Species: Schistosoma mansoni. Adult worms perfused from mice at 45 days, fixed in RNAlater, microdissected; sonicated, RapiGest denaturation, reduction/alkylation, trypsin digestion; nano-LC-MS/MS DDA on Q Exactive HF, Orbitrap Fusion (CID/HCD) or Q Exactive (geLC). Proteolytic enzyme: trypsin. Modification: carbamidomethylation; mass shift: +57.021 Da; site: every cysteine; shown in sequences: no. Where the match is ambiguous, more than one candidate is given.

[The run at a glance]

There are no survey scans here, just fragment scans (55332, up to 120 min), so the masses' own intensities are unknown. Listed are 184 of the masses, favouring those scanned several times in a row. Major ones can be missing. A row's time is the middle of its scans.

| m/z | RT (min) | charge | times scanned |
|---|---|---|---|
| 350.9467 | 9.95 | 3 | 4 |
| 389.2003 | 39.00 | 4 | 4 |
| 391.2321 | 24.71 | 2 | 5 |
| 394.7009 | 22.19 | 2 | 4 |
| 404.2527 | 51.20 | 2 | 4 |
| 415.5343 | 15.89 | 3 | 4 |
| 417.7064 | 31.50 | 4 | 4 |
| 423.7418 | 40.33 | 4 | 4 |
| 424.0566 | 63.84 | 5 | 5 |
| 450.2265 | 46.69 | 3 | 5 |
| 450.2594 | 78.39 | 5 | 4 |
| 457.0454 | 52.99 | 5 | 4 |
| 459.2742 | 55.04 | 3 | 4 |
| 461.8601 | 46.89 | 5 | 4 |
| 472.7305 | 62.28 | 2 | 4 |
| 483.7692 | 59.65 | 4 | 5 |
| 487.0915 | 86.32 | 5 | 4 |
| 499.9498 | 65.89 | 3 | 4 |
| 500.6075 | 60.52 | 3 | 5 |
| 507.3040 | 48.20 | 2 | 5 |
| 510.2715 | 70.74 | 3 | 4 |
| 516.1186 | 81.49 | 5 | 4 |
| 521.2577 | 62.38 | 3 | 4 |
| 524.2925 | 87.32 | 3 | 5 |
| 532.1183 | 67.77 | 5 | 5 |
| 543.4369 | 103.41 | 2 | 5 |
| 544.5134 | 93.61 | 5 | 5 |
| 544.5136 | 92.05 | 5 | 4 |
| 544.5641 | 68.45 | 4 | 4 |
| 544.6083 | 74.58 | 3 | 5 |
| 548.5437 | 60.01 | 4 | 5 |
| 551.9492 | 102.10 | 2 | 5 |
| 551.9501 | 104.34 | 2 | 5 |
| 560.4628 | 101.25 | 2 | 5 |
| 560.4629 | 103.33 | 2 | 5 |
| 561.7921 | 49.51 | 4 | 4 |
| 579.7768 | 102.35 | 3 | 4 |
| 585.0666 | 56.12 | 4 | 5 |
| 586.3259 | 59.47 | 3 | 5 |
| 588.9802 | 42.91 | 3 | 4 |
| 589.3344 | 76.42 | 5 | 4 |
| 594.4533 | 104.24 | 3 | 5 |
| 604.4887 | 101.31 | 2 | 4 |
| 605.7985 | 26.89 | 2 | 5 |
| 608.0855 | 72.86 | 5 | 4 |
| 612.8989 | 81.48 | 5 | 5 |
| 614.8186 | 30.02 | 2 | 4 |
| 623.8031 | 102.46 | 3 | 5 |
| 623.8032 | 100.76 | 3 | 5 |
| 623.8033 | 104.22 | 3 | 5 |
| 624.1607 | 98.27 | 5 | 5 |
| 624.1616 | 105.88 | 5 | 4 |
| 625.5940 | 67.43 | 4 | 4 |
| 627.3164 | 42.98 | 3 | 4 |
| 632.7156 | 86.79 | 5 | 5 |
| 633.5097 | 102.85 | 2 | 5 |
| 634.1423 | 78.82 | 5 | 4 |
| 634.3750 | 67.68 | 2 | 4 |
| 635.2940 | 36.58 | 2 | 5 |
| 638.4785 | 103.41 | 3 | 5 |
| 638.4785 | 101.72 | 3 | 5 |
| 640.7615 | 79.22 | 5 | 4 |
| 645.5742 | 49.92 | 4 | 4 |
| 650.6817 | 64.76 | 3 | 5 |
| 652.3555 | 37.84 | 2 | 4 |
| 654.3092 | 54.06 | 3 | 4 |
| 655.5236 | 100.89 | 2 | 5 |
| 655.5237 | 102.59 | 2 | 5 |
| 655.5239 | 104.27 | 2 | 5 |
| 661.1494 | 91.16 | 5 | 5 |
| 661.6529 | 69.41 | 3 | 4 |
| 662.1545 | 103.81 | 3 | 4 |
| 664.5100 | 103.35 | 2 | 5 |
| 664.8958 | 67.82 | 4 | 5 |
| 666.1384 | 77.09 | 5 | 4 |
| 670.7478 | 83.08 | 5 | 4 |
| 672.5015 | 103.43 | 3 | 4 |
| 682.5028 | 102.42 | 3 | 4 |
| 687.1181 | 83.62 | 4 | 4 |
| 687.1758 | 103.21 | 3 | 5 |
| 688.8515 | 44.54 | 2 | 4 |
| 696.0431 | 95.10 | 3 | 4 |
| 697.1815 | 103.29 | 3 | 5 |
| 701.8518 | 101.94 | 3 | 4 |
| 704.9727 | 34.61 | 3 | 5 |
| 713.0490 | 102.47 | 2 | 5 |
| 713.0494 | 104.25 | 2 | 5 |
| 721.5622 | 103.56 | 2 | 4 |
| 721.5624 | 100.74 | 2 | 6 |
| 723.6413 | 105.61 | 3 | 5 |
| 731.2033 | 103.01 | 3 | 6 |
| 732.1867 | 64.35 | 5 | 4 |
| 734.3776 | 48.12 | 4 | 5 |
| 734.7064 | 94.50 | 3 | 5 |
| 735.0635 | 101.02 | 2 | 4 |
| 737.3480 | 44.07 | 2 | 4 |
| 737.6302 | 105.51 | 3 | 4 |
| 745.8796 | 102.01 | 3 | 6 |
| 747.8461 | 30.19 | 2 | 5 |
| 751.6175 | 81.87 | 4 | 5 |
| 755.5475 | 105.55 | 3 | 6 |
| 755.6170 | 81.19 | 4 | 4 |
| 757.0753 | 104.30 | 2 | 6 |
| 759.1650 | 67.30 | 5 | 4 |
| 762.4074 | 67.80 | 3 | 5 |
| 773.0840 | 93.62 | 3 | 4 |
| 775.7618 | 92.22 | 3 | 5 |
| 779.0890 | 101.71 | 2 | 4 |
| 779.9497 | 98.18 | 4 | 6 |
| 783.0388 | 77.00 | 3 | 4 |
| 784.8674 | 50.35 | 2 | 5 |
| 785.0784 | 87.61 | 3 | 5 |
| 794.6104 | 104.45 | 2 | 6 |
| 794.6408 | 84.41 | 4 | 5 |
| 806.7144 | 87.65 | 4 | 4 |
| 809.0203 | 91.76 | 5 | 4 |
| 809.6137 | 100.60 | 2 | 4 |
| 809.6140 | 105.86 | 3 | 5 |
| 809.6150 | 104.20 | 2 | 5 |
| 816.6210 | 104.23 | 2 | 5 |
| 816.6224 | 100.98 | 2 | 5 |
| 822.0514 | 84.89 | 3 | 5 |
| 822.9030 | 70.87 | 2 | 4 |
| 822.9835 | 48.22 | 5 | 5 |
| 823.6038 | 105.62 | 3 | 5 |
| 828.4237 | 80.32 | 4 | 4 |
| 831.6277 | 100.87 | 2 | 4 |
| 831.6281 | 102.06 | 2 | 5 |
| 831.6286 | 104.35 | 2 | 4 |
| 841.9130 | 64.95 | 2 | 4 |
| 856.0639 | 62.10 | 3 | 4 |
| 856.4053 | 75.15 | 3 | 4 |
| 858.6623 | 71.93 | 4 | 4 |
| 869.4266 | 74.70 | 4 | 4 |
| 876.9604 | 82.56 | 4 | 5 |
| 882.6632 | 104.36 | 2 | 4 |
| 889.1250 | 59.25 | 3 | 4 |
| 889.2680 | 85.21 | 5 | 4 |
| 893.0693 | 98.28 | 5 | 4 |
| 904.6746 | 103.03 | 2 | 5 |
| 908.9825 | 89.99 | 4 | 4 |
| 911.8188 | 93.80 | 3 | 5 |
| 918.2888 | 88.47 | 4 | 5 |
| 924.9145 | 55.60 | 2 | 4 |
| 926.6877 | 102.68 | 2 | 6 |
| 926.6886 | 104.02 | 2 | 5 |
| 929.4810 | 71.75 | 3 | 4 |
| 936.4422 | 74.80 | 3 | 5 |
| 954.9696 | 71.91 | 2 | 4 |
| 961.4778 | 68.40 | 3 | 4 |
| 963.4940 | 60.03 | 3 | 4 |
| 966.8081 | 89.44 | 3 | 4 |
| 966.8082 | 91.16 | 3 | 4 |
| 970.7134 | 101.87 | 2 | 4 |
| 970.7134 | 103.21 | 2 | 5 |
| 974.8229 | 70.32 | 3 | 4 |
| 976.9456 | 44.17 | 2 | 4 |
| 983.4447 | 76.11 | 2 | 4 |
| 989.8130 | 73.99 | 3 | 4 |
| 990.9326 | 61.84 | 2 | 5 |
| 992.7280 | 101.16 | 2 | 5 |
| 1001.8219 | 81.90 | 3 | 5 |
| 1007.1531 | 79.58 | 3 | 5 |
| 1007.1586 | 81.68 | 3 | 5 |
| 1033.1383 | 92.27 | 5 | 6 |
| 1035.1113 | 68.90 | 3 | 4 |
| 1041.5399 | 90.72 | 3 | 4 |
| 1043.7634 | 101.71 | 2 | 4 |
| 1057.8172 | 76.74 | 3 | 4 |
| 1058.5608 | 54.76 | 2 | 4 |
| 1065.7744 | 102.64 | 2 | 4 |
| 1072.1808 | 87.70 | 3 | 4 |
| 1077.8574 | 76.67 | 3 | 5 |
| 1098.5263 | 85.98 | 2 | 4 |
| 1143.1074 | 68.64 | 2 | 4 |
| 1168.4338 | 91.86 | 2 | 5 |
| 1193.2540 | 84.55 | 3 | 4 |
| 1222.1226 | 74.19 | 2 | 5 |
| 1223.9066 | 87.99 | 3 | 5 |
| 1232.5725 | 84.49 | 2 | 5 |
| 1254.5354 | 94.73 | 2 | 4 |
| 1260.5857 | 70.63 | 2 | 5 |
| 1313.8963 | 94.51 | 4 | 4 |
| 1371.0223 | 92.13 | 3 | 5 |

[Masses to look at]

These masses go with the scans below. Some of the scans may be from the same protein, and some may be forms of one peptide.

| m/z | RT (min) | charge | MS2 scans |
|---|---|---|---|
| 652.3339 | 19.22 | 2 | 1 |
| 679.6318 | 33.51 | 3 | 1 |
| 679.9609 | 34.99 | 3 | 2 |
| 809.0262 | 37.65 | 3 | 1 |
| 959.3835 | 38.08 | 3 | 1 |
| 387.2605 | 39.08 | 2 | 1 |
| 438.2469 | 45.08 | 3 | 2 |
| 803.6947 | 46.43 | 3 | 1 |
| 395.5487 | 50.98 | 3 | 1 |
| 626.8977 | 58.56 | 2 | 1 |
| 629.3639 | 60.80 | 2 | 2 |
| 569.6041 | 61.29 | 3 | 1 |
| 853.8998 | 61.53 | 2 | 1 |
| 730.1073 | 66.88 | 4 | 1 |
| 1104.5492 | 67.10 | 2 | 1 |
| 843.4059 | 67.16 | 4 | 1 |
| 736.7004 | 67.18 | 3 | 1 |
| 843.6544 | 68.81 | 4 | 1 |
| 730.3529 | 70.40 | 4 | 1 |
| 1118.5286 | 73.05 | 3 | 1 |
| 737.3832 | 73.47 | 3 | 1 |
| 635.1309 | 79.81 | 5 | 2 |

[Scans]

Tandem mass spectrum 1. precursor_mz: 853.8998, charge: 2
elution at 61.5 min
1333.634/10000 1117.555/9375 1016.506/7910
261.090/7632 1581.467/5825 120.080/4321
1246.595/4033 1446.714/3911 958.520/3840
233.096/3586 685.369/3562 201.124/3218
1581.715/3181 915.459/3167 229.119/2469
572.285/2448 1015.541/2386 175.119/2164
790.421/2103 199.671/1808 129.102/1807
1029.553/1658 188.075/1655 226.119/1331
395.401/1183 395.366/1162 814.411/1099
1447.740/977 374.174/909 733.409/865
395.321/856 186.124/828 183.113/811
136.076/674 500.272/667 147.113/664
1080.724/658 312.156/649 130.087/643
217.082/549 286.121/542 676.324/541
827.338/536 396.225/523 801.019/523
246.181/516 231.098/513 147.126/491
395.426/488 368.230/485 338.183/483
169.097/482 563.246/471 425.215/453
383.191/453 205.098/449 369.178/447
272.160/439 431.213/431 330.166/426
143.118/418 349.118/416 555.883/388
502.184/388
Peaks accounted for: 175.119 (y1) | 338.183 (y2) | 425.215 (y3) | 572.285 (y4) | 685.369 (y5) | 814.411 (y6) | 915.459 (y7) | 1016.506 (y8) | 1117.555 (y9) | 1246.595 (y10) | 1333.634 (y11) | 1446.714 (y12) | 261.090 (b2) | 374.174 (b3) | 233.096 (a2) | 183.113 (internal LS-H2O) | 201.124 (internal LS) | 217.082 (internal SE) | 231.098 (internal ET) | 312.156 (internal ELS-H2O) | 330.166 (internal ELS) | 431.213 (internal LSET) | 120.080 (Imm-F) | 136.076 (Imm-Y)
First choice: MELSETTTEIFSYR - secure, 99%

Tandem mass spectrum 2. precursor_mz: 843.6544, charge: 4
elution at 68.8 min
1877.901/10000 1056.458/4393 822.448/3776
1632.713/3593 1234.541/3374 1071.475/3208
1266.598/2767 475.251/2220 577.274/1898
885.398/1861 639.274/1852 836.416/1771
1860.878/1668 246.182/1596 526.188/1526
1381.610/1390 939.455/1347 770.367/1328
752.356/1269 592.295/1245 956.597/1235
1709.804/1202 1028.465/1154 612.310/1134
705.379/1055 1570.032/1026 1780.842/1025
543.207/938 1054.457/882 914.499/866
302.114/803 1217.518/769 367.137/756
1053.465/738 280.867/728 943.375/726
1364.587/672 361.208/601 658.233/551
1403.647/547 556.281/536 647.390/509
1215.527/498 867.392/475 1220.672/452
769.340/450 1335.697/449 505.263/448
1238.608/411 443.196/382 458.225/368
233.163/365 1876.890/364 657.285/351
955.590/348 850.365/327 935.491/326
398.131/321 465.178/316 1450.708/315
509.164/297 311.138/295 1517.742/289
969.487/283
Peaks accounted for: 246.182 (y2) | 361.208 (y3) | 475.251 (y4) | 612.310 (y5) | 822.448 (y7) | 1220.672 (y10) | 1335.697 (y11) | 1709.804 (y15) | 1780.842 (y16) | 1877.901 (y17) | 939.455 (y17²⁺) | 657.285 (b6) | 770.367 (b7) | 885.398 (b8) | 1071.475 (b9) | 1234.541 (b10) | 1381.610 (b11) | 458.225 (y4-NH3) | 1860.878 (y17-NH3) | 398.131 (b4-H2O) | 526.188 (b5-H2O) | 639.274 (b6-H2O) | 752.356 (b7-H2O) | 867.392 (b8-H2O) | 1053.465 (b9-H2O) | 1054.457 (b9-NH3) | 1217.518 (b10-NH3) | 1364.587 (b11-NH3) | 302.114 (internal DW) | 311.138 (internal YF) | 367.137 (internal HND) | 465.178 (internal DWY) | 543.207 (internal PAGSDD) | 577.274 (internal PLHND)
First choice: EN[+0.9840]GNQLIDWYFIPAGSDDDREIPLHNDVK - favoured, 75% or ENGN[+0.9840]QLIDWYFIPAGSDDDREIPLHNDVK - outside chance, 15%
Localization is not certain.

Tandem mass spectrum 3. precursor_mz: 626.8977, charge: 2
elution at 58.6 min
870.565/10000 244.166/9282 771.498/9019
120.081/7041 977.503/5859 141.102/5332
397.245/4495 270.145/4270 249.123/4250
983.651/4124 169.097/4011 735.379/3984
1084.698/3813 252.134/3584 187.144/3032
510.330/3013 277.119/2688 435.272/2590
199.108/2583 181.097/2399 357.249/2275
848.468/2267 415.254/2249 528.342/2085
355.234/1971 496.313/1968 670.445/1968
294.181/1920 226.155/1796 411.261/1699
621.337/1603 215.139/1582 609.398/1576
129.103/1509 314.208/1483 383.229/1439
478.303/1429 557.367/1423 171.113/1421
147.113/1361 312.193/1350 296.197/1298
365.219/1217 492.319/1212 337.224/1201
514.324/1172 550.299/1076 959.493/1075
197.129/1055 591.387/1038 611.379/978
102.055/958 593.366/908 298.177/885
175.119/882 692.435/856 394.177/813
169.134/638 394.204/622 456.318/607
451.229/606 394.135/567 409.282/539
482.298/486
Peaks accounted for: 147.113 (y1) | 244.166 (y2) | 357.249 (y3) | 456.318 (y4) | 557.367 (y5) | 670.445 (y6) | 771.498 (y7) | 870.565 (y8) | 983.651 (y9) | 1084.698 (y10) | 169.097 (b2) | 270.145 (b3) | 383.229 (b4) | 482.298 (b5) | 129.103 (y1-H2O) | 226.155 (y2-H2O) | 252.134 (b3-H2O) | 365.219 (b4-H2O) | 141.102 (a2) | 355.234 (a4) | 171.113 (internal PT-CO) | 181.097 (internal PT-H2O) | 187.144 (internal TI-CO) | 197.129 (internal TI-H2O) | 199.108 (internal PT) | 215.139 (internal TI) | 294.181 (internal PTI-H2O) | 296.197 (internal TIV-H2O) | 312.193 (internal PTI) | 314.208 (internal TIV) | 411.261 (internal PTIV) | 415.254 (internal TIVT)
First choice: APTIVTLTVLPK - secure, 99%
Likely also present: FEELNADLFR [z=2] - 175.119 (y1) | 277.119 (b2) | 435.272 (y3) | 550.299 (y4) | 621.337 (y5) | 735.379 (y6) | 848.468 (y7) | 977.503 (y8)

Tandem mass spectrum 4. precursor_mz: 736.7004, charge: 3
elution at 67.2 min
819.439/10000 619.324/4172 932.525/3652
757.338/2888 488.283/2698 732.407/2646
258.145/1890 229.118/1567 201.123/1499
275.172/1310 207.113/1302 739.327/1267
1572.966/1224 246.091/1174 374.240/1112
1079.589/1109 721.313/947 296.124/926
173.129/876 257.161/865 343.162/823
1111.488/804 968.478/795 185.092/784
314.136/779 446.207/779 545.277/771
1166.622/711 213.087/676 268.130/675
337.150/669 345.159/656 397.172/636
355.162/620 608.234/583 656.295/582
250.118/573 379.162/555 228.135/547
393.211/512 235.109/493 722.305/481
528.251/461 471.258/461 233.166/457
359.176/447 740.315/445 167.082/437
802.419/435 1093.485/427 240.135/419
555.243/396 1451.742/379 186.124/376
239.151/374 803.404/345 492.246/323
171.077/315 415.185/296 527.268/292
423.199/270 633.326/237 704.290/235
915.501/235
Peaks accounted for: 275.172 (y2) | 374.240 (y3) | 488.283 (y4) | 619.324 (y5) | 732.407 (y6) | 819.439 (y7) | 932.525 (y8) | 1079.589 (y9) | 1166.622 (y10) | 229.118 (b2) | 343.162 (b3) | 555.243 (b5) | 656.295 (b6) | 757.338 (b7) | 257.161 (y2-H2O) | 258.145 (y2-NH3) | 471.258 (y4-NH3) | 802.419 (y7-NH3) | 915.501 (y8-NH3) | 739.327 (b7-H2O) | 740.315 (b7-NH3) | 1111.488 (b11-H2O) | 201.123 (a2) | 167.082 (internal PS-H2O) | 185.092 (internal PS) | 207.113 (internal SF-CO) | 213.087 (internal PD) | 228.135 (internal VQ) | 235.109 (internal SF) | 246.091 (internal MN) | 296.124 (internal PDT-H2O) | 314.136 (internal PDT) | 345.159 (internal MNV) | 359.176 (internal IMN) | 415.185 (internal PDTT) | 446.207 (internal SIMN) | 633.326 (internal PSTSFL)
First choice: IDNPDTTPSTSFLSIMNVQK - secure, 99%

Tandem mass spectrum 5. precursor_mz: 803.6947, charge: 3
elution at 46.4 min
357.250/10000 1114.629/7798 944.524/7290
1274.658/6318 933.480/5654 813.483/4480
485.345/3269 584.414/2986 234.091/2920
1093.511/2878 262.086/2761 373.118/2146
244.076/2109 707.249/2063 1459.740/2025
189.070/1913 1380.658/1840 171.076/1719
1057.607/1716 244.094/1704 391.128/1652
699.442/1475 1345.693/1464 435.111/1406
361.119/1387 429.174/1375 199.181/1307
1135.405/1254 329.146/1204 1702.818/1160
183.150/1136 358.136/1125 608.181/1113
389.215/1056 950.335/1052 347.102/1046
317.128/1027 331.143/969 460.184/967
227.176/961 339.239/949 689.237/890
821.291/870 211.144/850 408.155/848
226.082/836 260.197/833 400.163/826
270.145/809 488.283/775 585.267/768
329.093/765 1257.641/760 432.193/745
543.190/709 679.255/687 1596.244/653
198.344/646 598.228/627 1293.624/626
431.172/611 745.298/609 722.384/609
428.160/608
Peaks accounted for: 260.197 (y2) | 357.250 (y3) | 485.345 (y4) | 584.414 (y5) | 699.442 (y6) | 813.483 (y7) | 944.524 (y8) | 1057.607 (y9) | 1114.629 (y10) | 1274.658 (y11) | 1345.693 (y12) | 1459.740 (y13) | 1702.818 (y15) | 262.086 (b2) | 391.128 (b3) | 608.181 (b5) | 707.249 (b6) | 821.291 (b7) | 950.335 (b8) | 1135.405 (b10) | 339.239 (y3-H2O) | 1257.641 (y11-NH3) | 244.076 (b2-H2O) | 373.118 (b3-H2O) | 689.237 (b6-H2O) | 234.091 (a2) | 679.255 (a6) | 183.150 (internal PL-CO) | 211.144 (internal PL) | 226.082 (internal NE-H2O) | 244.094 (internal NE) | 317.128 (internal CGV) | 329.093 (internal ECG-H2O) | 329.146 (internal NDV) | 331.143 (internal CGL) | 347.102 (internal ECG) | 358.136 (internal NEN) | 361.119 (internal MND) | 429.174 (internal NENA) | 431.172 (internal CGVN) | 460.184 (internal MNDV)
First choice: CTECGVNENACGLMNDVKPLK - secure, 99%

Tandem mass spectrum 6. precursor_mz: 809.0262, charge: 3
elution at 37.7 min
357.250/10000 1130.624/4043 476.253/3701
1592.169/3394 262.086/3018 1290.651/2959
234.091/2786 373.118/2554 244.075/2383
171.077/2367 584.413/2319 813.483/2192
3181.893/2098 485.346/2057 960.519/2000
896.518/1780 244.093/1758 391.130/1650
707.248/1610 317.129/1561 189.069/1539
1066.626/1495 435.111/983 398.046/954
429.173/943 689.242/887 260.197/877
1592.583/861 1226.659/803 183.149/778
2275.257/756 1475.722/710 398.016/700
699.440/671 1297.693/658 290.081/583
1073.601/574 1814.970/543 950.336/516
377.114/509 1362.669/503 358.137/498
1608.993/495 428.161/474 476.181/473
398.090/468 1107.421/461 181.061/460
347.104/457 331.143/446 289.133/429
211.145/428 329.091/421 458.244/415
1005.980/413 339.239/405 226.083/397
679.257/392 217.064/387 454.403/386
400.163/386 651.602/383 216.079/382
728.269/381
Compared with scan 5, this peptide measures about 15.99 Da heavier. Shared peaks include scan 5's b6, b8, y2, y3, y4, y5, y6 and y7. Shifted by that mass: that scan's y8 to 960.519, y9 to 1073.601, y10 to 1130.624, y11 to 1290.651, y13 to 1475.722.
Peaks accounted for: 260.197 (y2) | 357.250 (y3) | 485.346 (y4) | 584.413 (y5) | 699.440 (y6) | 813.483 (y7) | 960.519 (y8) | 1073.601 (y9) | 1130.624 (y10) | 1290.651 (y11) | 1475.722 (y13) | 262.086 (b2) | 391.130 (b3) | 707.248 (b6) | 950.336 (b8) | 339.239 (y3-H2O) | 896.518 (y8-CH4SO) | 1066.626 (y10-CH4SO) | 1226.659 (y11-CH4SO) | 1297.693 (y12-CH4SO) | 244.075 (b2-H2O) | 373.118 (b3-H2O) | 689.242 (b6-H2O) | 234.091 (a2) | 679.257 (a6) | 183.149 (internal PL-CO) | 211.145 (internal PL) | 226.083 (internal NE-H2O) | 244.093 (internal NE) | 290.081 (internal EC) | 317.129 (internal CGV) | 329.091 (internal ECG-H2O) | 331.143 (internal CGL) | 347.104 (internal ECG) | 358.137 (internal NEN) | 377.114 (internal M[+15.9949]ND) | 429.173 (internal NENA) | 476.181 (internal M[+15.9949]NDV)
First choice: CTECGVNENACGLM[+15.9949]NDVKPLK - secure, 99%

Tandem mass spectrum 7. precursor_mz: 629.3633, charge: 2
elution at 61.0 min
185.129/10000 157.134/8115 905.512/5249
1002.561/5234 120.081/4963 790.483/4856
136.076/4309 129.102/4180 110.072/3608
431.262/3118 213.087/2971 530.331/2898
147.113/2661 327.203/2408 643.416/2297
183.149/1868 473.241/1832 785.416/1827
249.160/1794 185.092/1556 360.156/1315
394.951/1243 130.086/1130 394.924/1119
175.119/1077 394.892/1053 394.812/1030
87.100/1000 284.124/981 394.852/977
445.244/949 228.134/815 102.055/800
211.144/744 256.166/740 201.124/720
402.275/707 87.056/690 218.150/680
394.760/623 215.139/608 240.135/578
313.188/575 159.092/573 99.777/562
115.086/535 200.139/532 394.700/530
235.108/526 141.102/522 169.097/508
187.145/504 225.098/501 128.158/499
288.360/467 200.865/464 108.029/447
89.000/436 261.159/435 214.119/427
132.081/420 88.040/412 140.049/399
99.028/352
Peaks accounted for: 147.113 (y1) | 218.150 (y2) | 431.262 (y4) | 530.331 (y5) | 643.416 (y6) | 790.483 (y7) | 905.512 (y8) | 1002.561 (y9) | 185.129 (b2) | 256.166 (b3) | 129.102 (y1-H2O) | 130.086 (y1-NH3) | 200.139 (y2-H2O) | 201.124 (y2-NH3) | 157.134 (a2) | 141.102 (internal AP-CO) | 169.097 (internal AP) | 185.092 (internal PD-CO) | 213.087 (internal PD) | 214.119 (internal VN) | 261.159 (internal FL) | 284.124 (internal APD) | 313.188 (internal VNV) | 327.203 (internal LVN) | 360.156 (internal PDF) | 473.241 (internal PDFL) | 87.056 (Imm-N) | 88.040 (Imm-D) | 120.081 (Imm-F)
First choice: ALAPDFLVNVAK - secure, 99%

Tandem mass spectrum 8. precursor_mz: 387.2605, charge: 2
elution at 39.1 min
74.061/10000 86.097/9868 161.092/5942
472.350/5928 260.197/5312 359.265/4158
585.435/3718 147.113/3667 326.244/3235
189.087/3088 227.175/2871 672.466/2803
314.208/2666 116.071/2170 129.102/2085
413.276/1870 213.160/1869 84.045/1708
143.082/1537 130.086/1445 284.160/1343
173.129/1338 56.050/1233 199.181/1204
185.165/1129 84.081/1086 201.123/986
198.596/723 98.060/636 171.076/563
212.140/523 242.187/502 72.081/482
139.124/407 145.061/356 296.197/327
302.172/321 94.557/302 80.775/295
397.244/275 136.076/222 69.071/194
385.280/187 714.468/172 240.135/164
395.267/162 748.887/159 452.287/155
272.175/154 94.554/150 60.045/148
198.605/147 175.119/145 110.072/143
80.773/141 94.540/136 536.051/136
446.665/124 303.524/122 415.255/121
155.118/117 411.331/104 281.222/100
Peaks accounted for: 147.113 (y1) | 260.197 (y2) | 359.265 (y3) | 472.350 (y4) | 585.435 (y5) | 672.466 (y6) | 189.087 (b2) | 302.172 (b3) | 415.255 (b4) | 129.102 (y1-H2O) | 130.086 (y1-NH3) | 242.187 (y2-H2O) | 171.076 (b2-H2O) | 284.160 (b3-H2O) | 397.244 (b4-H2O) | 74.061 (a1) | 161.092 (a2) | 173.129 (internal SI-CO) | 185.165 (internal IV-CO) | 199.181 (internal II-CO) | 201.123 (internal SI) | 213.160 (internal IV) | 227.175 (internal II) | 296.197 (internal SII-H2O) | 314.208 (internal SII) | 326.244 (internal IIV) | 413.276 (internal SIIV) | 60.045 (Imm-S) | 72.081 (Imm-V) | 84.081 (Imm-K-NH3) | 86.097 (Imm-L/I)
First choice: TSIIVIK - secure, 99%

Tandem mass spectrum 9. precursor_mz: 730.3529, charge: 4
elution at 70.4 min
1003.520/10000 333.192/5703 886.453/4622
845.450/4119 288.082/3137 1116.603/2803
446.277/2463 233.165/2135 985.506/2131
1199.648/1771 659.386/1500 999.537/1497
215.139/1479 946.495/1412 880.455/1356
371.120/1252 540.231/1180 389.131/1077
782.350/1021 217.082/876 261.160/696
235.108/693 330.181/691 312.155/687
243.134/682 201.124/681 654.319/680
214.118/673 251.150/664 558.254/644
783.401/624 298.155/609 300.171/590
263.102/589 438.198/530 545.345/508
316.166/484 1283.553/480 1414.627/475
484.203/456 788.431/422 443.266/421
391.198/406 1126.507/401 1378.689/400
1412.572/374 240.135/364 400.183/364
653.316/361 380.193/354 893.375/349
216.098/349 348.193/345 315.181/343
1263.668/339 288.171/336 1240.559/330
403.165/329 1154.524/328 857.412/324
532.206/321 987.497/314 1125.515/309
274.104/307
Peaks accounted for: 333.192 (y2) | 446.277 (y3) | 545.345 (y4) | 659.386 (y5) | 788.431 (y6) | 845.450 (y7) | 946.495 (y8) | 1003.520 (y9) | 1116.603 (y10) | 1263.668 (y11) | 1378.689 (y12) | 288.082 (b3) | 389.131 (b4) | 1283.553 (b11) | 315.181 (y2-H2O) | 316.166 (y2-NH3) | 985.506 (y9-H2O) | 371.120 (b4-H2O) | 484.203 (b5-H2O) | 893.375 (b15-NH3²⁺) | 214.118 (internal NV) | 215.139 (internal TL) | 216.098 (internal GTG) | 217.082 (internal DT) | 233.165 (internal FI-CO) | 235.108 (internal DF-CO) | 243.134 (internal LE) | 251.150 (internal LH) | 261.160 (internal FI) | 263.102 (internal DF) | 274.104 (internal GDT) | 300.171 (internal IW) | 380.193 (internal ELH) | 391.198 (internal KDF) | 400.183 (internal GENV) | 403.165 (internal CEL) | 532.206 (internal CELE)
First choice: N[+0.9840]GDTLELHCELEKDFIGTGENVIWK - secure, 98%

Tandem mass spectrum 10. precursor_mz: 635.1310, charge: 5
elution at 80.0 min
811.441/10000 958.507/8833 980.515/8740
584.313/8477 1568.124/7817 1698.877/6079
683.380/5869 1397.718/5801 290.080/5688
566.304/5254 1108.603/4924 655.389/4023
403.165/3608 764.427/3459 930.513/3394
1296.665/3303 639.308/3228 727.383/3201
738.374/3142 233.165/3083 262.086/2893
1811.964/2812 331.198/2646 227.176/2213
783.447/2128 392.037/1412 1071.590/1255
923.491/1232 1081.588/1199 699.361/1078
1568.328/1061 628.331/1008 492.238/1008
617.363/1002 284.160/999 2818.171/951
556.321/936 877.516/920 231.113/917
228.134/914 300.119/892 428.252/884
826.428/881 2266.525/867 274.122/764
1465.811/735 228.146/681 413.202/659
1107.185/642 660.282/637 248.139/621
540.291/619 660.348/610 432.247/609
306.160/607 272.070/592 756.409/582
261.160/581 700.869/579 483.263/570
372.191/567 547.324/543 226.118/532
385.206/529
Peaks accounted for: 306.160 (y2) | 492.238 (y3) | 639.308 (y4) | 738.374 (y5) | 923.491 (y7) | 980.515 (y8) | 1108.603 (y9) | 1296.665 (y11) | 1397.718 (y12) | 699.361 (y12²⁺) | 1698.877 (y15) | 1811.964 (y16) | 228.146 (b2) | 483.263 (b5) | 584.313 (b6) | 683.380 (b7) | 811.441 (b8) | 958.507 (b9) | 1071.590 (b10) | 566.304 (b6-H2O) | 556.321 (a6) | 655.389 (a7) | 783.447 (a8) | 930.513 (a9) | 228.134 (internal VQ) | 233.165 (internal FL-CO) | 261.160 (internal FL) | 262.086 (internal CE-CO) | 272.070 (internal CE-H2O) | 274.122 (internal LC) | 290.080 (internal CE) | 403.165 (internal LCE)
First choice: ARPGTTVQFLCELSTITGMKGGKVFWMR - secure, 99%

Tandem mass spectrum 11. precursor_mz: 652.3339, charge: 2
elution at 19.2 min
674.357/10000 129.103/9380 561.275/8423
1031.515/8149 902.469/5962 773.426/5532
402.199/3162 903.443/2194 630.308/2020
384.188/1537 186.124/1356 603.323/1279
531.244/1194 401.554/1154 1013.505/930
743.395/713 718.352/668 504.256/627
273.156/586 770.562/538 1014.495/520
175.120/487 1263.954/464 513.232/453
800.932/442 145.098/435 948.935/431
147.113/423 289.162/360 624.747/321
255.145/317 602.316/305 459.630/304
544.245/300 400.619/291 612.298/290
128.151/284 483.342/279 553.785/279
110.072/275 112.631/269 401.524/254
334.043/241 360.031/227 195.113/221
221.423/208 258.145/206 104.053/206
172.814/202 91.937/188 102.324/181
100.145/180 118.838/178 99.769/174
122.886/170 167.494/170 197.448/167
Peaks accounted for: 175.120 (y1) | 289.162 (y3) | 504.256 (y5) | 561.275 (y6) | 674.357 (y7) | 773.426 (y8) | 902.469 (y9) | 1031.515 (y10) | 273.156 (b3) | 402.199 (b4) | 531.244 (b5) | 630.308 (b6) | 743.395 (b7) | 544.245 (y6-NH3) | 1013.505 (y10-H2O) | 1014.495 (y10-NH3) | 255.145 (b3-H2O) | 384.188 (b4-H2O) | 513.232 (b5-H2O) | 612.298 (b6-H2O) | 602.316 (a6) | 186.124 (internal GK) | 258.145 (internal KE)
First choice: SGKEEVIGTNGGR - secure, 99%

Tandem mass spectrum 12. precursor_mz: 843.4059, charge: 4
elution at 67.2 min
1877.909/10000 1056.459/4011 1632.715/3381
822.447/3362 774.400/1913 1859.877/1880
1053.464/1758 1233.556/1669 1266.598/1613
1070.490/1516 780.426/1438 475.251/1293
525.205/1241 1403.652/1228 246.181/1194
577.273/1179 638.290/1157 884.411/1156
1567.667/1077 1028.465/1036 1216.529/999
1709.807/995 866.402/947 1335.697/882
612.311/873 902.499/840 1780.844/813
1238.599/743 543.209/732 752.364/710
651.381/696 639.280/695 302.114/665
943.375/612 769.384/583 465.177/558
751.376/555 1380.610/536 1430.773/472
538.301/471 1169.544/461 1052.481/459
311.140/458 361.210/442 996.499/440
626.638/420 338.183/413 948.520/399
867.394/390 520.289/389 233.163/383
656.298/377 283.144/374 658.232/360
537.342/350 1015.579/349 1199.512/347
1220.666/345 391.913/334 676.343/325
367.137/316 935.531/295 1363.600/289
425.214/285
Peaks accounted for: 246.181 (y2) | 361.210 (y3) | 475.251 (y4) | 612.311 (y5) | 822.447 (y7) | 935.531 (y8) | 1220.666 (y10) | 1335.697 (y11) | 1709.807 (y15) | 1780.844 (y16) | 1877.909 (y17) | 626.638 (y17³⁺) | 656.298 (b6) | 769.384 (b7) | 884.411 (b8) | 1070.490 (b9) | 1233.556 (b10) | 1380.610 (b11) | 1859.877 (y17-H2O) | 525.205 (b5-H2O) | 638.290 (b6-H2O) | 751.376 (b7-H2O) | 752.364 (b7-NH3) | 866.402 (b8-H2O) | 1052.481 (b9-H2O) | 1053.464 (b9-NH3) | 1216.529 (b10-NH3) | 1363.600 (b11-NH3) | 283.144 (internal YF-CO) | 302.114 (internal DW) | 311.140 (internal YF) | 367.137 (internal HND) | 465.177 (internal DWY) | 577.273 (internal PLHND) | 676.343 (internal PLHNDV)
First choice: ENGNQLIDWYFIPAGSDDDREIPLHNDVK - secure, 99%
Likely also present: SHISLLEPAPSSYELPKPLTPSPINISSQLIKPSLDQSK [z=5] - 338.183 (b3) | 425.214 (b4) | 538.301 (b5) | 651.381 (b6) | 774.400 (y7) | 780.426 (b7) | 902.499 (y8) | 948.520 (b9) | 1015.579 (y9)

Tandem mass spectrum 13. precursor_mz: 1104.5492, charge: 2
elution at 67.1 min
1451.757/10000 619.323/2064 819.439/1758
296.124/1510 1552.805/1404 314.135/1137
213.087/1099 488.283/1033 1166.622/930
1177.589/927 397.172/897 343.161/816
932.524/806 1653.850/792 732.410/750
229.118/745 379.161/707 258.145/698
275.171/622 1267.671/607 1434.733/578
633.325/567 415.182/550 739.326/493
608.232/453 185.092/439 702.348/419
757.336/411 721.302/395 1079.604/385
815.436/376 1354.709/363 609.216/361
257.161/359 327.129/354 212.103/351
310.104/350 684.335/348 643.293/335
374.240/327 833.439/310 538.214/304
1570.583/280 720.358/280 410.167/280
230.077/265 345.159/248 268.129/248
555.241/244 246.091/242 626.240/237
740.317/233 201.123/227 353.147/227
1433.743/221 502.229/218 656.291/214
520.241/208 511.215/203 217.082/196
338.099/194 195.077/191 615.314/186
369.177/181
The same neutral mass as scan 4, at another charge and at about the same time. The peaks in common include scan 4's y2, y3, y4, y5, y6, y7, y8 and y10.
Peaks accounted for: 275.171 (y2) | 374.240 (y3) | 488.283 (y4) | 619.323 (y5) | 732.410 (y6) | 819.439 (y7) | 932.524 (y8) | 1166.622 (y10) | 1267.671 (y11) | 1354.709 (y12) | 1451.757 (y13) | 1552.805 (y14) | 1653.850 (y15) | 229.118 (b2) | 343.161 (b3) | 555.241 (b5) | 656.291 (b6) | 757.336 (b7) | 257.161 (y2-H2O) | 258.145 (y2-NH3) | 1433.743 (y13-H2O) | 1434.733 (y13-NH3) | 538.214 (b5-NH3) | 739.326 (b7-H2O) | 740.317 (b7-NH3) | 201.123 (a2) | 185.092 (internal PS) | 212.103 (internal NP) | 213.087 (internal PD) | 217.082 (internal DT) | 230.077 (internal DN) | 246.091 (internal MN) | 296.124 (internal PDT-H2O) | 314.135 (internal PDT) | 327.129 (internal DNP) | 345.159 (internal MNV) | 415.182 (internal PDTT) | 520.241 (internal PSTSF) | 633.325 (internal PSTSFL)
First choice: IDNPDTTPSTSFLSIMNVQK - secure, 99%

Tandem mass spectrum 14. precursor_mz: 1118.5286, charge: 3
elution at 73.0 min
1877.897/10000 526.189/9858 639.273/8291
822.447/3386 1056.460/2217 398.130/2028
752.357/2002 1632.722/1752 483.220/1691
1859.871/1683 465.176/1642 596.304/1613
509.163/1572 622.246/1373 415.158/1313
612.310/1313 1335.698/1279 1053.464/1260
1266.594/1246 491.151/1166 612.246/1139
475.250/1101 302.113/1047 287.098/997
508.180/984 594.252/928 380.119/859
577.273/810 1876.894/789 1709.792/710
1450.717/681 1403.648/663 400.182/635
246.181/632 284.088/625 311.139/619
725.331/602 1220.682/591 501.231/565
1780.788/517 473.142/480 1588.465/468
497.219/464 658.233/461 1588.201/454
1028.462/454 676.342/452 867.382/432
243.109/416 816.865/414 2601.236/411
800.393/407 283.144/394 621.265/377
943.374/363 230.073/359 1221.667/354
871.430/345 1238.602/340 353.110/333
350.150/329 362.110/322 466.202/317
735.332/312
Against scan 12, this peptide measures about 17.03 Da lighter. Recurring here: that scan's y2, y4, y5, y7, y10, y11 and y17. Shifted by that mass: that scan's b6 to 639.273, b7 to 752.357, b8 to 867.382, b9 to 1053.464.
Peaks accounted for: 246.181 (y2) | 475.250 (y4) | 612.310 (y5) | 822.447 (y7) | 1220.682 (y10) | 1335.698 (y11) | 1450.717 (y12) | 1877.897 (y17) | 284.088 (b3) | 398.130 (b4) | 526.189 (b5) | 639.273 (b6) | 752.357 (b7) | 867.382 (b8) | 1053.464 (b9) | 380.119 (b4-H2O) | 508.180 (b5-H2O) | 509.163 (b5-NH3) | 621.265 (b6-H2O) | 622.246 (b6-NH3) | 735.332 (b7-NH3) | 243.109 (internal NQ) | 283.144 (internal YF-CO) | 302.113 (internal DW) | 311.139 (internal YF) | 350.150 (internal WY) | 465.176 (internal DWY) | 466.202 (internal HNDV) | 497.219 (internal WYF) | 577.273 (internal PLHND) | 612.246 (internal DWYF) | 676.342 (internal PLHNDV)
First choice: EN[-17.0265]GNQLIDWYFIPAGSDDDREIPLHNDVK - uncertain, 55% or ENGN[-17.0265]QLIDWYFIPAGSDDDREIPLHNDVK - outside chance, 15%
Localization is not certain.

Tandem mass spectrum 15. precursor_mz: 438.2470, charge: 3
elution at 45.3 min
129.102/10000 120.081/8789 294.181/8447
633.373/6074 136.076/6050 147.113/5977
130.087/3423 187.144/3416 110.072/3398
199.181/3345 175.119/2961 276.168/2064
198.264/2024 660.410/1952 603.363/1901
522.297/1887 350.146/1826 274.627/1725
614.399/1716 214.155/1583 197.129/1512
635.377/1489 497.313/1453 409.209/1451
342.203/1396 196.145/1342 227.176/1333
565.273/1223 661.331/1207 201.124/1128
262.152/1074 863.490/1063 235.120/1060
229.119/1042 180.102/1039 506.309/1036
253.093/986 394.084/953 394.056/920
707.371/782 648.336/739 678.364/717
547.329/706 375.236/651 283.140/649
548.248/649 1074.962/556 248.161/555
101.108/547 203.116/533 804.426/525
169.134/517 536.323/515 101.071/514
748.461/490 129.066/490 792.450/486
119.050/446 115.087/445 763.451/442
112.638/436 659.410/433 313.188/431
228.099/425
Peaks accounted for: 147.113 (y1) | 294.181 (y2) | 409.209 (y3) | 522.297 (y4) | 635.377 (y5) | 748.461 (y6) | 863.490 (y7) | 313.188 (b3) | 565.273 (b5) | 283.140 (b5²⁺) | 678.364 (b6) | 129.102 (y1-H2O) | 130.087 (y1-NH3) | 548.248 (b5-NH3) | 274.627 (b5-NH3²⁺) | 661.331 (b6-NH3) | 101.108 (a1) | 342.203 (internal DLL) | 350.146 (internal PHD) | 110.072 (Imm-H) | 120.081 (Imm-F)
First choice: KSPHDLLLDFK - secure, 99%

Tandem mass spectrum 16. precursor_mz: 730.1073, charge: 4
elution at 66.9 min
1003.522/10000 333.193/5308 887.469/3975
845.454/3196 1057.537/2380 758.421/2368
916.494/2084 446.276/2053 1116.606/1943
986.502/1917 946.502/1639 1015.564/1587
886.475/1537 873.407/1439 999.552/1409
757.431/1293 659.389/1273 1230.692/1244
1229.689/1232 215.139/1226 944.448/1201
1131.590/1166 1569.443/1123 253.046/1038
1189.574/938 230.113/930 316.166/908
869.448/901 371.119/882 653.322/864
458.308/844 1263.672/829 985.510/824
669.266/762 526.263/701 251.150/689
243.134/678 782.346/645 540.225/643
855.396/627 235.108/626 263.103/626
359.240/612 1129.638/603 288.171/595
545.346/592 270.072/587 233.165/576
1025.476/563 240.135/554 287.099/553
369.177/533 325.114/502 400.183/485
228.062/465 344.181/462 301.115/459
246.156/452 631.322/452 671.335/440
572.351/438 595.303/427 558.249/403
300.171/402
Relative to scan 9, this peptide measures about 0.98 Da lighter. Recurring here: scan 9's y3, y4, y5, y7, y8, y9, y10 and y11. Shifted by that mass: that scan's b3 to 287.099.
Peaks accounted for: 333.193 (y2) | 446.276 (y3) | 545.346 (y4) | 659.389 (y5) | 845.454 (y7) | 946.502 (y8) | 1003.522 (y9) | 1116.606 (y10) | 1263.672 (y11) | 287.099 (b3) | 316.166 (y2-NH3) | 985.510 (y9-H2O) | 986.502 (y9-NH3) | 270.072 (b3-NH3) | 371.119 (b4-NH3) | 215.139 (internal TL) | 235.108 (internal DF-CO) | 243.134 (internal LE) | 251.150 (internal LH) | 263.103 (internal DF) | 300.171 (internal IW) | 301.115 (internal GEN) | 344.181 (internal TLE) | 400.183 (internal GENV) | 540.225 (internal ELHC)
First choice: NGDTLELHCELEKDFIGTGENVIWK - probable, 90%

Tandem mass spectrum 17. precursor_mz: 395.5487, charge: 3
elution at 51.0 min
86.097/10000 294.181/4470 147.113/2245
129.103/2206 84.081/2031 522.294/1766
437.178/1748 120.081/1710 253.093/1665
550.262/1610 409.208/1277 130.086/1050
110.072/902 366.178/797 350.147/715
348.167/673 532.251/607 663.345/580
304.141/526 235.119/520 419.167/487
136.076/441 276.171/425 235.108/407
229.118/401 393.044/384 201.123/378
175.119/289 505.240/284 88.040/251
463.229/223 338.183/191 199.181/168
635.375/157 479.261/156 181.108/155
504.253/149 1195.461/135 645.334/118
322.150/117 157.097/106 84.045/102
Against scan 15, this peptide measures about 128.09 Da lighter. The peaks in common include that scan's y1, y2, y3, y4 and y5. Moved by the same mass: scan 15's b5 to 437.178 (b4 here), b6 to 550.262 (b5 here).
Peaks accounted for: 147.113 (y1) | 294.181 (y2) | 409.208 (y3) | 522.294 (y4) | 635.375 (y5) | 322.150 (b3) | 437.178 (b4) | 550.262 (b5) | 663.345 (b6) | 129.103 (y1-H2O) | 130.086 (y1-NH3) | 276.171 (y2-H2O) | 304.141 (b3-H2O) | 419.167 (b4-H2O) | 532.251 (b5-H2O) | 645.334 (b6-H2O) | 157.097 (a2) | 201.123 (internal DL-CO) | 229.118 (internal DL) | 235.119 (internal PH) | 253.093 (internal HD) | 350.147 (internal PHD) | 366.178 (internal HDL) | 463.229 (internal PHDL) | 479.261 (internal HDLL) | 84.081 (Imm-K-NH3) | 86.097 (Imm-L/I) | 88.040 (Imm-D) | 110.072 (Imm-H) | 120.081 (Imm-F)
First choice: SPHDLLLDFK - secure, 99%

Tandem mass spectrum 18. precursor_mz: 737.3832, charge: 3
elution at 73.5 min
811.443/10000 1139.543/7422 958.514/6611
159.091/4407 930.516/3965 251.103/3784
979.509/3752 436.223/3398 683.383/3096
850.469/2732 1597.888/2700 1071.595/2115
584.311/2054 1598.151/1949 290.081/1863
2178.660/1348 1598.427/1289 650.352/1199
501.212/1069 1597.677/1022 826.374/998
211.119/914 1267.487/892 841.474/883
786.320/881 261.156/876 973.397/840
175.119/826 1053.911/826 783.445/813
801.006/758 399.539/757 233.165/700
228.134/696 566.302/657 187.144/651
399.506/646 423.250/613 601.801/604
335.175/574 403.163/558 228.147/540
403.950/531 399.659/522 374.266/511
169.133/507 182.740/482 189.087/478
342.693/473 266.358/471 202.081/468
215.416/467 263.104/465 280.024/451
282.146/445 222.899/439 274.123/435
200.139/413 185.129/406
Relative to scan 10, the neutral mass is about 961.49 Da lighter. Shared peaks include that scan's b2, b6, b7, b8, b9 and b10. Moved by the same mass: that scan's y11 to 335.175 (y3 here), y12 to 436.223 (y4 here), y16 to 850.469 (y8 here).
Peaks accounted for: 335.175 (y3) | 436.223 (y4) | 650.352 (y6) | 850.469 (y8) | 979.509 (y9) | 1139.543 (y10) | 228.147 (b2) | 584.311 (b6) | 683.383 (b7) | 811.443 (b8) | 958.514 (b9) | 1071.595 (b10) | 211.119 (b2-NH3) | 566.302 (b6-H2O) | 783.445 (a8) | 930.516 (a9) | 189.087 (internal ST) | 200.139 (internal VQ-CO) | 228.134 (internal VQ) | 274.123 (internal LC) | 290.081 (internal CE) | 403.163 (internal LCE)
First choice: ARPGTTVQFLCELSTITGMK - secure, 99%

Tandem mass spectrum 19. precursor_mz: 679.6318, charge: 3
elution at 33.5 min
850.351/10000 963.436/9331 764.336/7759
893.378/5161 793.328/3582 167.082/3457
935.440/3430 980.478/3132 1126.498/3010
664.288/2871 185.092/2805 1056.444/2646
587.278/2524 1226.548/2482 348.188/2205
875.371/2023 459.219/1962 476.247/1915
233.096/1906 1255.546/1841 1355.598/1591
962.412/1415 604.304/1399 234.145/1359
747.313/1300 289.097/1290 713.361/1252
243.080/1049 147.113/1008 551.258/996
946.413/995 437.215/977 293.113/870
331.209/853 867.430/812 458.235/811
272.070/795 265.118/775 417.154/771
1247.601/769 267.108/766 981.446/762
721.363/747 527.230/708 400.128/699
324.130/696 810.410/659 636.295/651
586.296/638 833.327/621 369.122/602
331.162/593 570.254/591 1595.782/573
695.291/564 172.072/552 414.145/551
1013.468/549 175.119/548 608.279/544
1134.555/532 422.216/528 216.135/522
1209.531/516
Peaks accounted for: 147.113 (y1) | 234.145 (y2) | 348.188 (y3) | 476.247 (y4) | 604.304 (y5) | 764.336 (y6) | 893.378 (y7) | 1056.444 (y8) | 1226.548 (y10) | 1355.598 (y11) | 981.446 (b9) | 216.135 (y2-H2O) | 331.162 (y3-NH3) | 458.235 (y4-H2O) | 459.219 (y4-NH3) | 586.296 (y5-H2O) | 587.278 (y5-NH3) | 747.313 (y6-NH3) | 875.371 (y7-H2O) | 1209.531 (y10-NH3) | 243.080 (b2-H2O) | 414.145 (b4-H2O) | 527.230 (b5-H2O) | 664.288 (b6-H2O) | 793.328 (b7-H2O) | 850.351 (b8-H2O) | 963.436 (b9-H2O) | 1126.498 (b10-H2O) | 1255.546 (b11-H2O) | 233.096 (a2) | 172.072 (internal GN) | 265.118 (internal YE-CO) | 267.108 (internal HE) | 289.097 (internal CQ) | 293.113 (internal YE) | 324.130 (internal HEG) | 417.154 (internal CQQ) | 422.216 (internal GNIH) | 437.215 (internal IHEG)
First choice: EMGNIHEGLYECQQNSK - secure, 99%

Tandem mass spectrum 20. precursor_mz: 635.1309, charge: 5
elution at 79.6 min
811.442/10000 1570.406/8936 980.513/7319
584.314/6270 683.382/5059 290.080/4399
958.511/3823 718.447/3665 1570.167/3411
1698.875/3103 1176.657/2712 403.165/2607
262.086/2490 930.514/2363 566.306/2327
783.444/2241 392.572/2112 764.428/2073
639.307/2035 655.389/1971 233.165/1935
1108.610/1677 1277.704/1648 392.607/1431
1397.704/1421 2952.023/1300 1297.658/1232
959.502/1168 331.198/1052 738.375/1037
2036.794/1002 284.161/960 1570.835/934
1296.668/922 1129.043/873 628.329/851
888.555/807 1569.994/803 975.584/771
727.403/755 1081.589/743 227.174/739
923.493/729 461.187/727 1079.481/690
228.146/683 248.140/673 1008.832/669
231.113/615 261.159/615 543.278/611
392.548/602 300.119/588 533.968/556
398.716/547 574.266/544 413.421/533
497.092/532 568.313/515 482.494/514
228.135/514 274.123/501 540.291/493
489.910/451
The same precursor as scan 10 and at about the same time. Shared peaks include that scan's b9, y4, y5, y7, y8, y9, y11 and y15.
Peaks accounted for: 639.307 (y4) | 738.375 (y5) | 923.493 (y7) | 980.513 (y8) | 1108.610 (y9) | 1296.668 (y11) | 1698.875 (y15) | 228.146 (b2) | 584.314 (b6) | 683.382 (b7) | 811.442 (b8) | 958.511 (b9) | 566.306 (b6-H2O) | 655.389 (a7) | 783.444 (a8) | 930.514 (a9) | 228.135 (internal VQ) | 233.165 (internal FL-CO) | 261.159 (internal FL) | 262.086 (internal CE-CO) | 274.123 (internal LC) | 290.080 (internal CE) | 403.165 (internal LCE)
First choice: ARPGTTVQFLCELSTITGMKGGKVFWMR - probable, 90%

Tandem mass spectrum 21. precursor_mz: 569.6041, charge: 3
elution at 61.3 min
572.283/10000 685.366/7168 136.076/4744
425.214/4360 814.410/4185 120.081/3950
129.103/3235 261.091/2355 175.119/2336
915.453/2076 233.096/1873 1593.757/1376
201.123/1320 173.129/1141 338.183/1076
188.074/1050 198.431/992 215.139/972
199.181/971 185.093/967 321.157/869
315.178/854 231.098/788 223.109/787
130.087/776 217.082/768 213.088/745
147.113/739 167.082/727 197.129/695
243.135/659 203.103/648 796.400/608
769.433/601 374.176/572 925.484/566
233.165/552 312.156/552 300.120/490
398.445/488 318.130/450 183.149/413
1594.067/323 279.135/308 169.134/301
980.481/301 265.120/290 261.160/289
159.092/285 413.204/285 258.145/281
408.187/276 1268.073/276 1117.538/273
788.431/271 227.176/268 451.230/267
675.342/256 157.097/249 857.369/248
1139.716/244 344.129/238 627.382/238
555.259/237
The same neutral mass as scan 1, in a different charge state and at about the same time. The peaks in common include that scan's b3, y1, y2, y3, y4, y5, y6 and y7.
Peaks accounted for: 175.119 (y1) | 338.183 (y2) | 425.214 (y3) | 572.283 (y4) | 685.366 (y5) | 814.410 (y6) | 915.453 (y7) | 261.091 (b2) | 374.176 (b3) | 321.157 (y2-NH3) | 408.187 (y3-NH3) | 555.259 (y4-NH3) | 796.400 (y6-H2O) | 233.096 (a2) | 173.129 (internal LS-CO) | 185.093 (internal TT-H2O) | 201.123 (internal LS) | 203.103 (internal TT) | 213.088 (internal ET-H2O) | 215.139 (internal EL-CO) | 217.082 (internal SE) | 231.098 (internal ET) | 233.165 (internal IF-CO) | 243.135 (internal EL) | 261.160 (internal IF) | 300.120 (internal SET-H2O) | 318.130 (internal SET) | 120.081 (Imm-F) | 136.076 (Imm-Y)
First choice: MELSETTTEIFSYR - secure, 99%

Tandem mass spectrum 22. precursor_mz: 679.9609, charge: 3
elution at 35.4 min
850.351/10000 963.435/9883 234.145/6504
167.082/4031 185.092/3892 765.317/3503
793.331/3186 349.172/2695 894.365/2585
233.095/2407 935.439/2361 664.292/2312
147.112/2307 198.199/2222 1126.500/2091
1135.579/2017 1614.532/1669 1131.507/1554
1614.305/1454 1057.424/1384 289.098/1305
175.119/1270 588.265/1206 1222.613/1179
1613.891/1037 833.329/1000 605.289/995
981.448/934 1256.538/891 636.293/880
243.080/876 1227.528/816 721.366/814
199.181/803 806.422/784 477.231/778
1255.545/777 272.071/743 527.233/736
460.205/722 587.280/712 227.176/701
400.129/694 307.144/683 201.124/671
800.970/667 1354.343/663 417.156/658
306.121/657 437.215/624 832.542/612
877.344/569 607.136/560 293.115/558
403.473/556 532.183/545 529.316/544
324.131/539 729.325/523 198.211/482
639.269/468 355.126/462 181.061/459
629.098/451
Compared with scan 19, this peptide measures about 0.99 Da heavier. Recurring here: scan 19's b9, y1 and y2. Moved by the same mass: that scan's y3 to 349.172, y4 to 477.231, y5 to 605.289, y6 to 765.317, y7 to 894.365.
Peaks accounted for: 147.112 (y1) | 234.145 (y2) | 349.172 (y3) | 477.231 (y4) | 605.289 (y5) | 765.317 (y6) | 894.365 (y7) | 1057.424 (y8) | 1227.528 (y10) | 981.448 (b9) | 460.205 (y4-NH3) | 587.280 (y5-H2O) | 588.265 (y5-NH3) | 877.344 (y7-NH3) | 243.080 (b2-H2O) | 527.233 (b5-H2O) | 664.292 (b6-H2O) | 793.331 (b7-H2O) | 850.351 (b8-H2O) | 963.435 (b9-H2O) | 1126.500 (b10-H2O) | 1255.545 (b11-H2O) | 1256.538 (b11-NH3) | 233.095 (a2) | 289.098 (internal CQ) | 293.115 (internal YE) | 306.121 (internal HEG-H2O) | 324.131 (internal HEG) | 417.156 (internal CQQ) | 437.215 (internal IHEG) | 532.183 (internal CQQN[+0.9840])
First choice: EMGNIHEGLYECQQN[+0.9840]SK - secure, 99%

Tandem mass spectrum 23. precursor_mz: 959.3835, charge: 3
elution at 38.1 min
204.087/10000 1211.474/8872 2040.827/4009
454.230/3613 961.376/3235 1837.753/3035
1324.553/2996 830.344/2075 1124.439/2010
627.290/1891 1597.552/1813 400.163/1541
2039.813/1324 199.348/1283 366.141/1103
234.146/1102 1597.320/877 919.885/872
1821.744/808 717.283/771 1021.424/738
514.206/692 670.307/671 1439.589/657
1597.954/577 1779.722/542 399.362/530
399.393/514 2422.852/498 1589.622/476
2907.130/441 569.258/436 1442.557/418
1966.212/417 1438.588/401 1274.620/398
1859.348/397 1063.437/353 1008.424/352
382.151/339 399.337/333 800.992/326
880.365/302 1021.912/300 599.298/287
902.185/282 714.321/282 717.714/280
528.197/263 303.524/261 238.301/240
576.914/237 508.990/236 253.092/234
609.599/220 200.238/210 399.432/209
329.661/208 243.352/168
Peaks accounted for: 234.146 (y2) | 454.230 (y4) | 569.258 (y5) | 670.307 (y6) | 830.344 (y7) | 961.376 (y8) | 1124.439 (y9) | 1211.474 (y10) | 1324.553 (y11) | 1438.588 (y12) | 400.163 (b3) | 514.206 (b4) | 627.290 (b5) | 714.321 (b6) | 1008.424 (b8) | 382.151 (b3-H2O) | 599.298 (a5) | 204.087 (HexNAc oxonium) | 366.141 (HexHexNAc oxonium) | 528.197 (Hex2HexNAc oxonium) | 1837.753 (Y0) | 2040.827 (Y1) | 253.092 (internal DH) | 1439.589 (y12 isotope)
First choice: FDHNISYMCTDGYSK, glycosylated (about 1038 Da of glycan, composition uncertain) - probable, 90%

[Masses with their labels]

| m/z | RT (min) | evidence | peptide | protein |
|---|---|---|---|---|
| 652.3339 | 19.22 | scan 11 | SGKEEVIGTNGGR | Basement membrane-specific heparan sulfate proteoglycan core protein (A0A5K4F322) |
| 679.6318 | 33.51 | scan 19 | EMGNIHEGLYECQQNSK | Basement membrane-specific heparan sulfate proteoglycan core protein (A0A5K4F322) |
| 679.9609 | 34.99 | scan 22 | EMGNIHEGLYECQQN[+0.9840]SK | Basement membrane-specific heparan sulfate proteoglycan core protein (A0A5K4F322) |
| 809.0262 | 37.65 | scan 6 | CTECGVNENACGLM[+15.9949]NDVKPLK | Basement membrane-specific heparan sulfate proteoglycan core protein (A0A5K4F322) |
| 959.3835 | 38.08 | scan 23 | FDHNISYMCTDGYSK with an N-glycan of about 1038 Da, composition not settled | Basement membrane-specific heparan sulfate proteoglycan core protein (A0A5K4F322) |
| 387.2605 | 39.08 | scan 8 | TSIIVIK | Basement membrane-specific heparan sulfate proteoglycan core protein (A0A5K4F322) |
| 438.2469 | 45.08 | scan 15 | KSPHDLLLDFK | Basement membrane-specific heparan sulfate proteoglycan core protein (A0A5K4F322) |
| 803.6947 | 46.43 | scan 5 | CTECGVNENACGLMNDVKPLK | Basement membrane-specific heparan sulfate proteoglycan core protein (A0A5K4F322) |
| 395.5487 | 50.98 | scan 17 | SPHDLLLDFK | Basement membrane-specific heparan sulfate proteoglycan core protein (A0A5K4F322) |
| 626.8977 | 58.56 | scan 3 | APTIVTLTVLPK | Basement membrane-specific heparan sulfate proteoglycan core protein (A0A5K4F322) |
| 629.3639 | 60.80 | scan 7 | ALAPDFLVNVAK | Basement membrane-specific heparan sulfate proteoglycan core protein (A0A5K4F322) |
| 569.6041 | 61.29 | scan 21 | MELSETTTEIFSYR | Basement membrane-specific heparan sulfate proteoglycan core protein (A0A5K4F322) |
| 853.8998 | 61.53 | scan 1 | MELSETTTEIFSYR | Basement membrane-specific heparan sulfate proteoglycan core protein (A0A5K4F322) |
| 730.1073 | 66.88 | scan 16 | NGDTLELHCELEKDFIGTGENVIWK | Basement membrane-specific heparan sulfate proteoglycan core protein (A0A5K4F322) |
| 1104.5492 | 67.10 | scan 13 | IDNPDTTPSTSFLSIMNVQK | Basement membrane-specific heparan sulfate proteoglycan core protein (A0A5K4F322) |
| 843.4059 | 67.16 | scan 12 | ENGNQLIDWYFIPAGSDDDREIPLHNDVK | Basement membrane-specific heparan sulfate proteoglycan core protein (A0A5K4F322) |
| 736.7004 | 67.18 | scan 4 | IDNPDTTPSTSFLSIMNVQK | Basement membrane-specific heparan sulfate proteoglycan core protein (A0A5K4F322) |
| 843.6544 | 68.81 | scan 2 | EN[+0.9840]GNQLIDWYFIPAGSDDDREIPLHNDVK (site uncertain) | Basement membrane-specific heparan sulfate proteoglycan core protein (A0A5K4F322) |
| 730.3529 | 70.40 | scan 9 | N[+0.9840]GDTLELHCELEKDFIGTGENVIWK | Basement membrane-specific heparan sulfate proteoglycan core protein (A0A5K4F322) |
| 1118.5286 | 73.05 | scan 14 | EN[-17.0265]GNQLIDWYFIPAGSDDDREIPLHNDVK (uncertain) | Basement membrane-specific heparan sulfate proteoglycan core protein (A0A5K4F322), if the peptide is right |
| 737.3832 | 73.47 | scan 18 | ARPGTTVQFLCELSTITGMK | Basement membrane-specific heparan sulfate proteoglycan core protein (A0A5K4F322) |
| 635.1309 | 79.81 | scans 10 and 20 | ARPGTTVQFLCELSTITGMKGGKVFWMR | Basement membrane-specific heparan sulfate proteoglycan core protein (A0A5K4F322) |

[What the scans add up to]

- Scans 1, 2, 3, 4, 5, 6, 7, 8, 9, 10, 11, 12, 13, 15, 16, 17, 18, 19, 20, 21, 22 and 23: 15 peptides of Basement membrane-specific heparan sulfate proteoglycan core protein (A0A5K4F322). These scans cover residues 424-462, 480-503, 512-523, 545-593, 628-655, 663-675, 686-700, 747-767, 926-937 and 976-986 of its 6807 residues. Scan 14 may belong here too.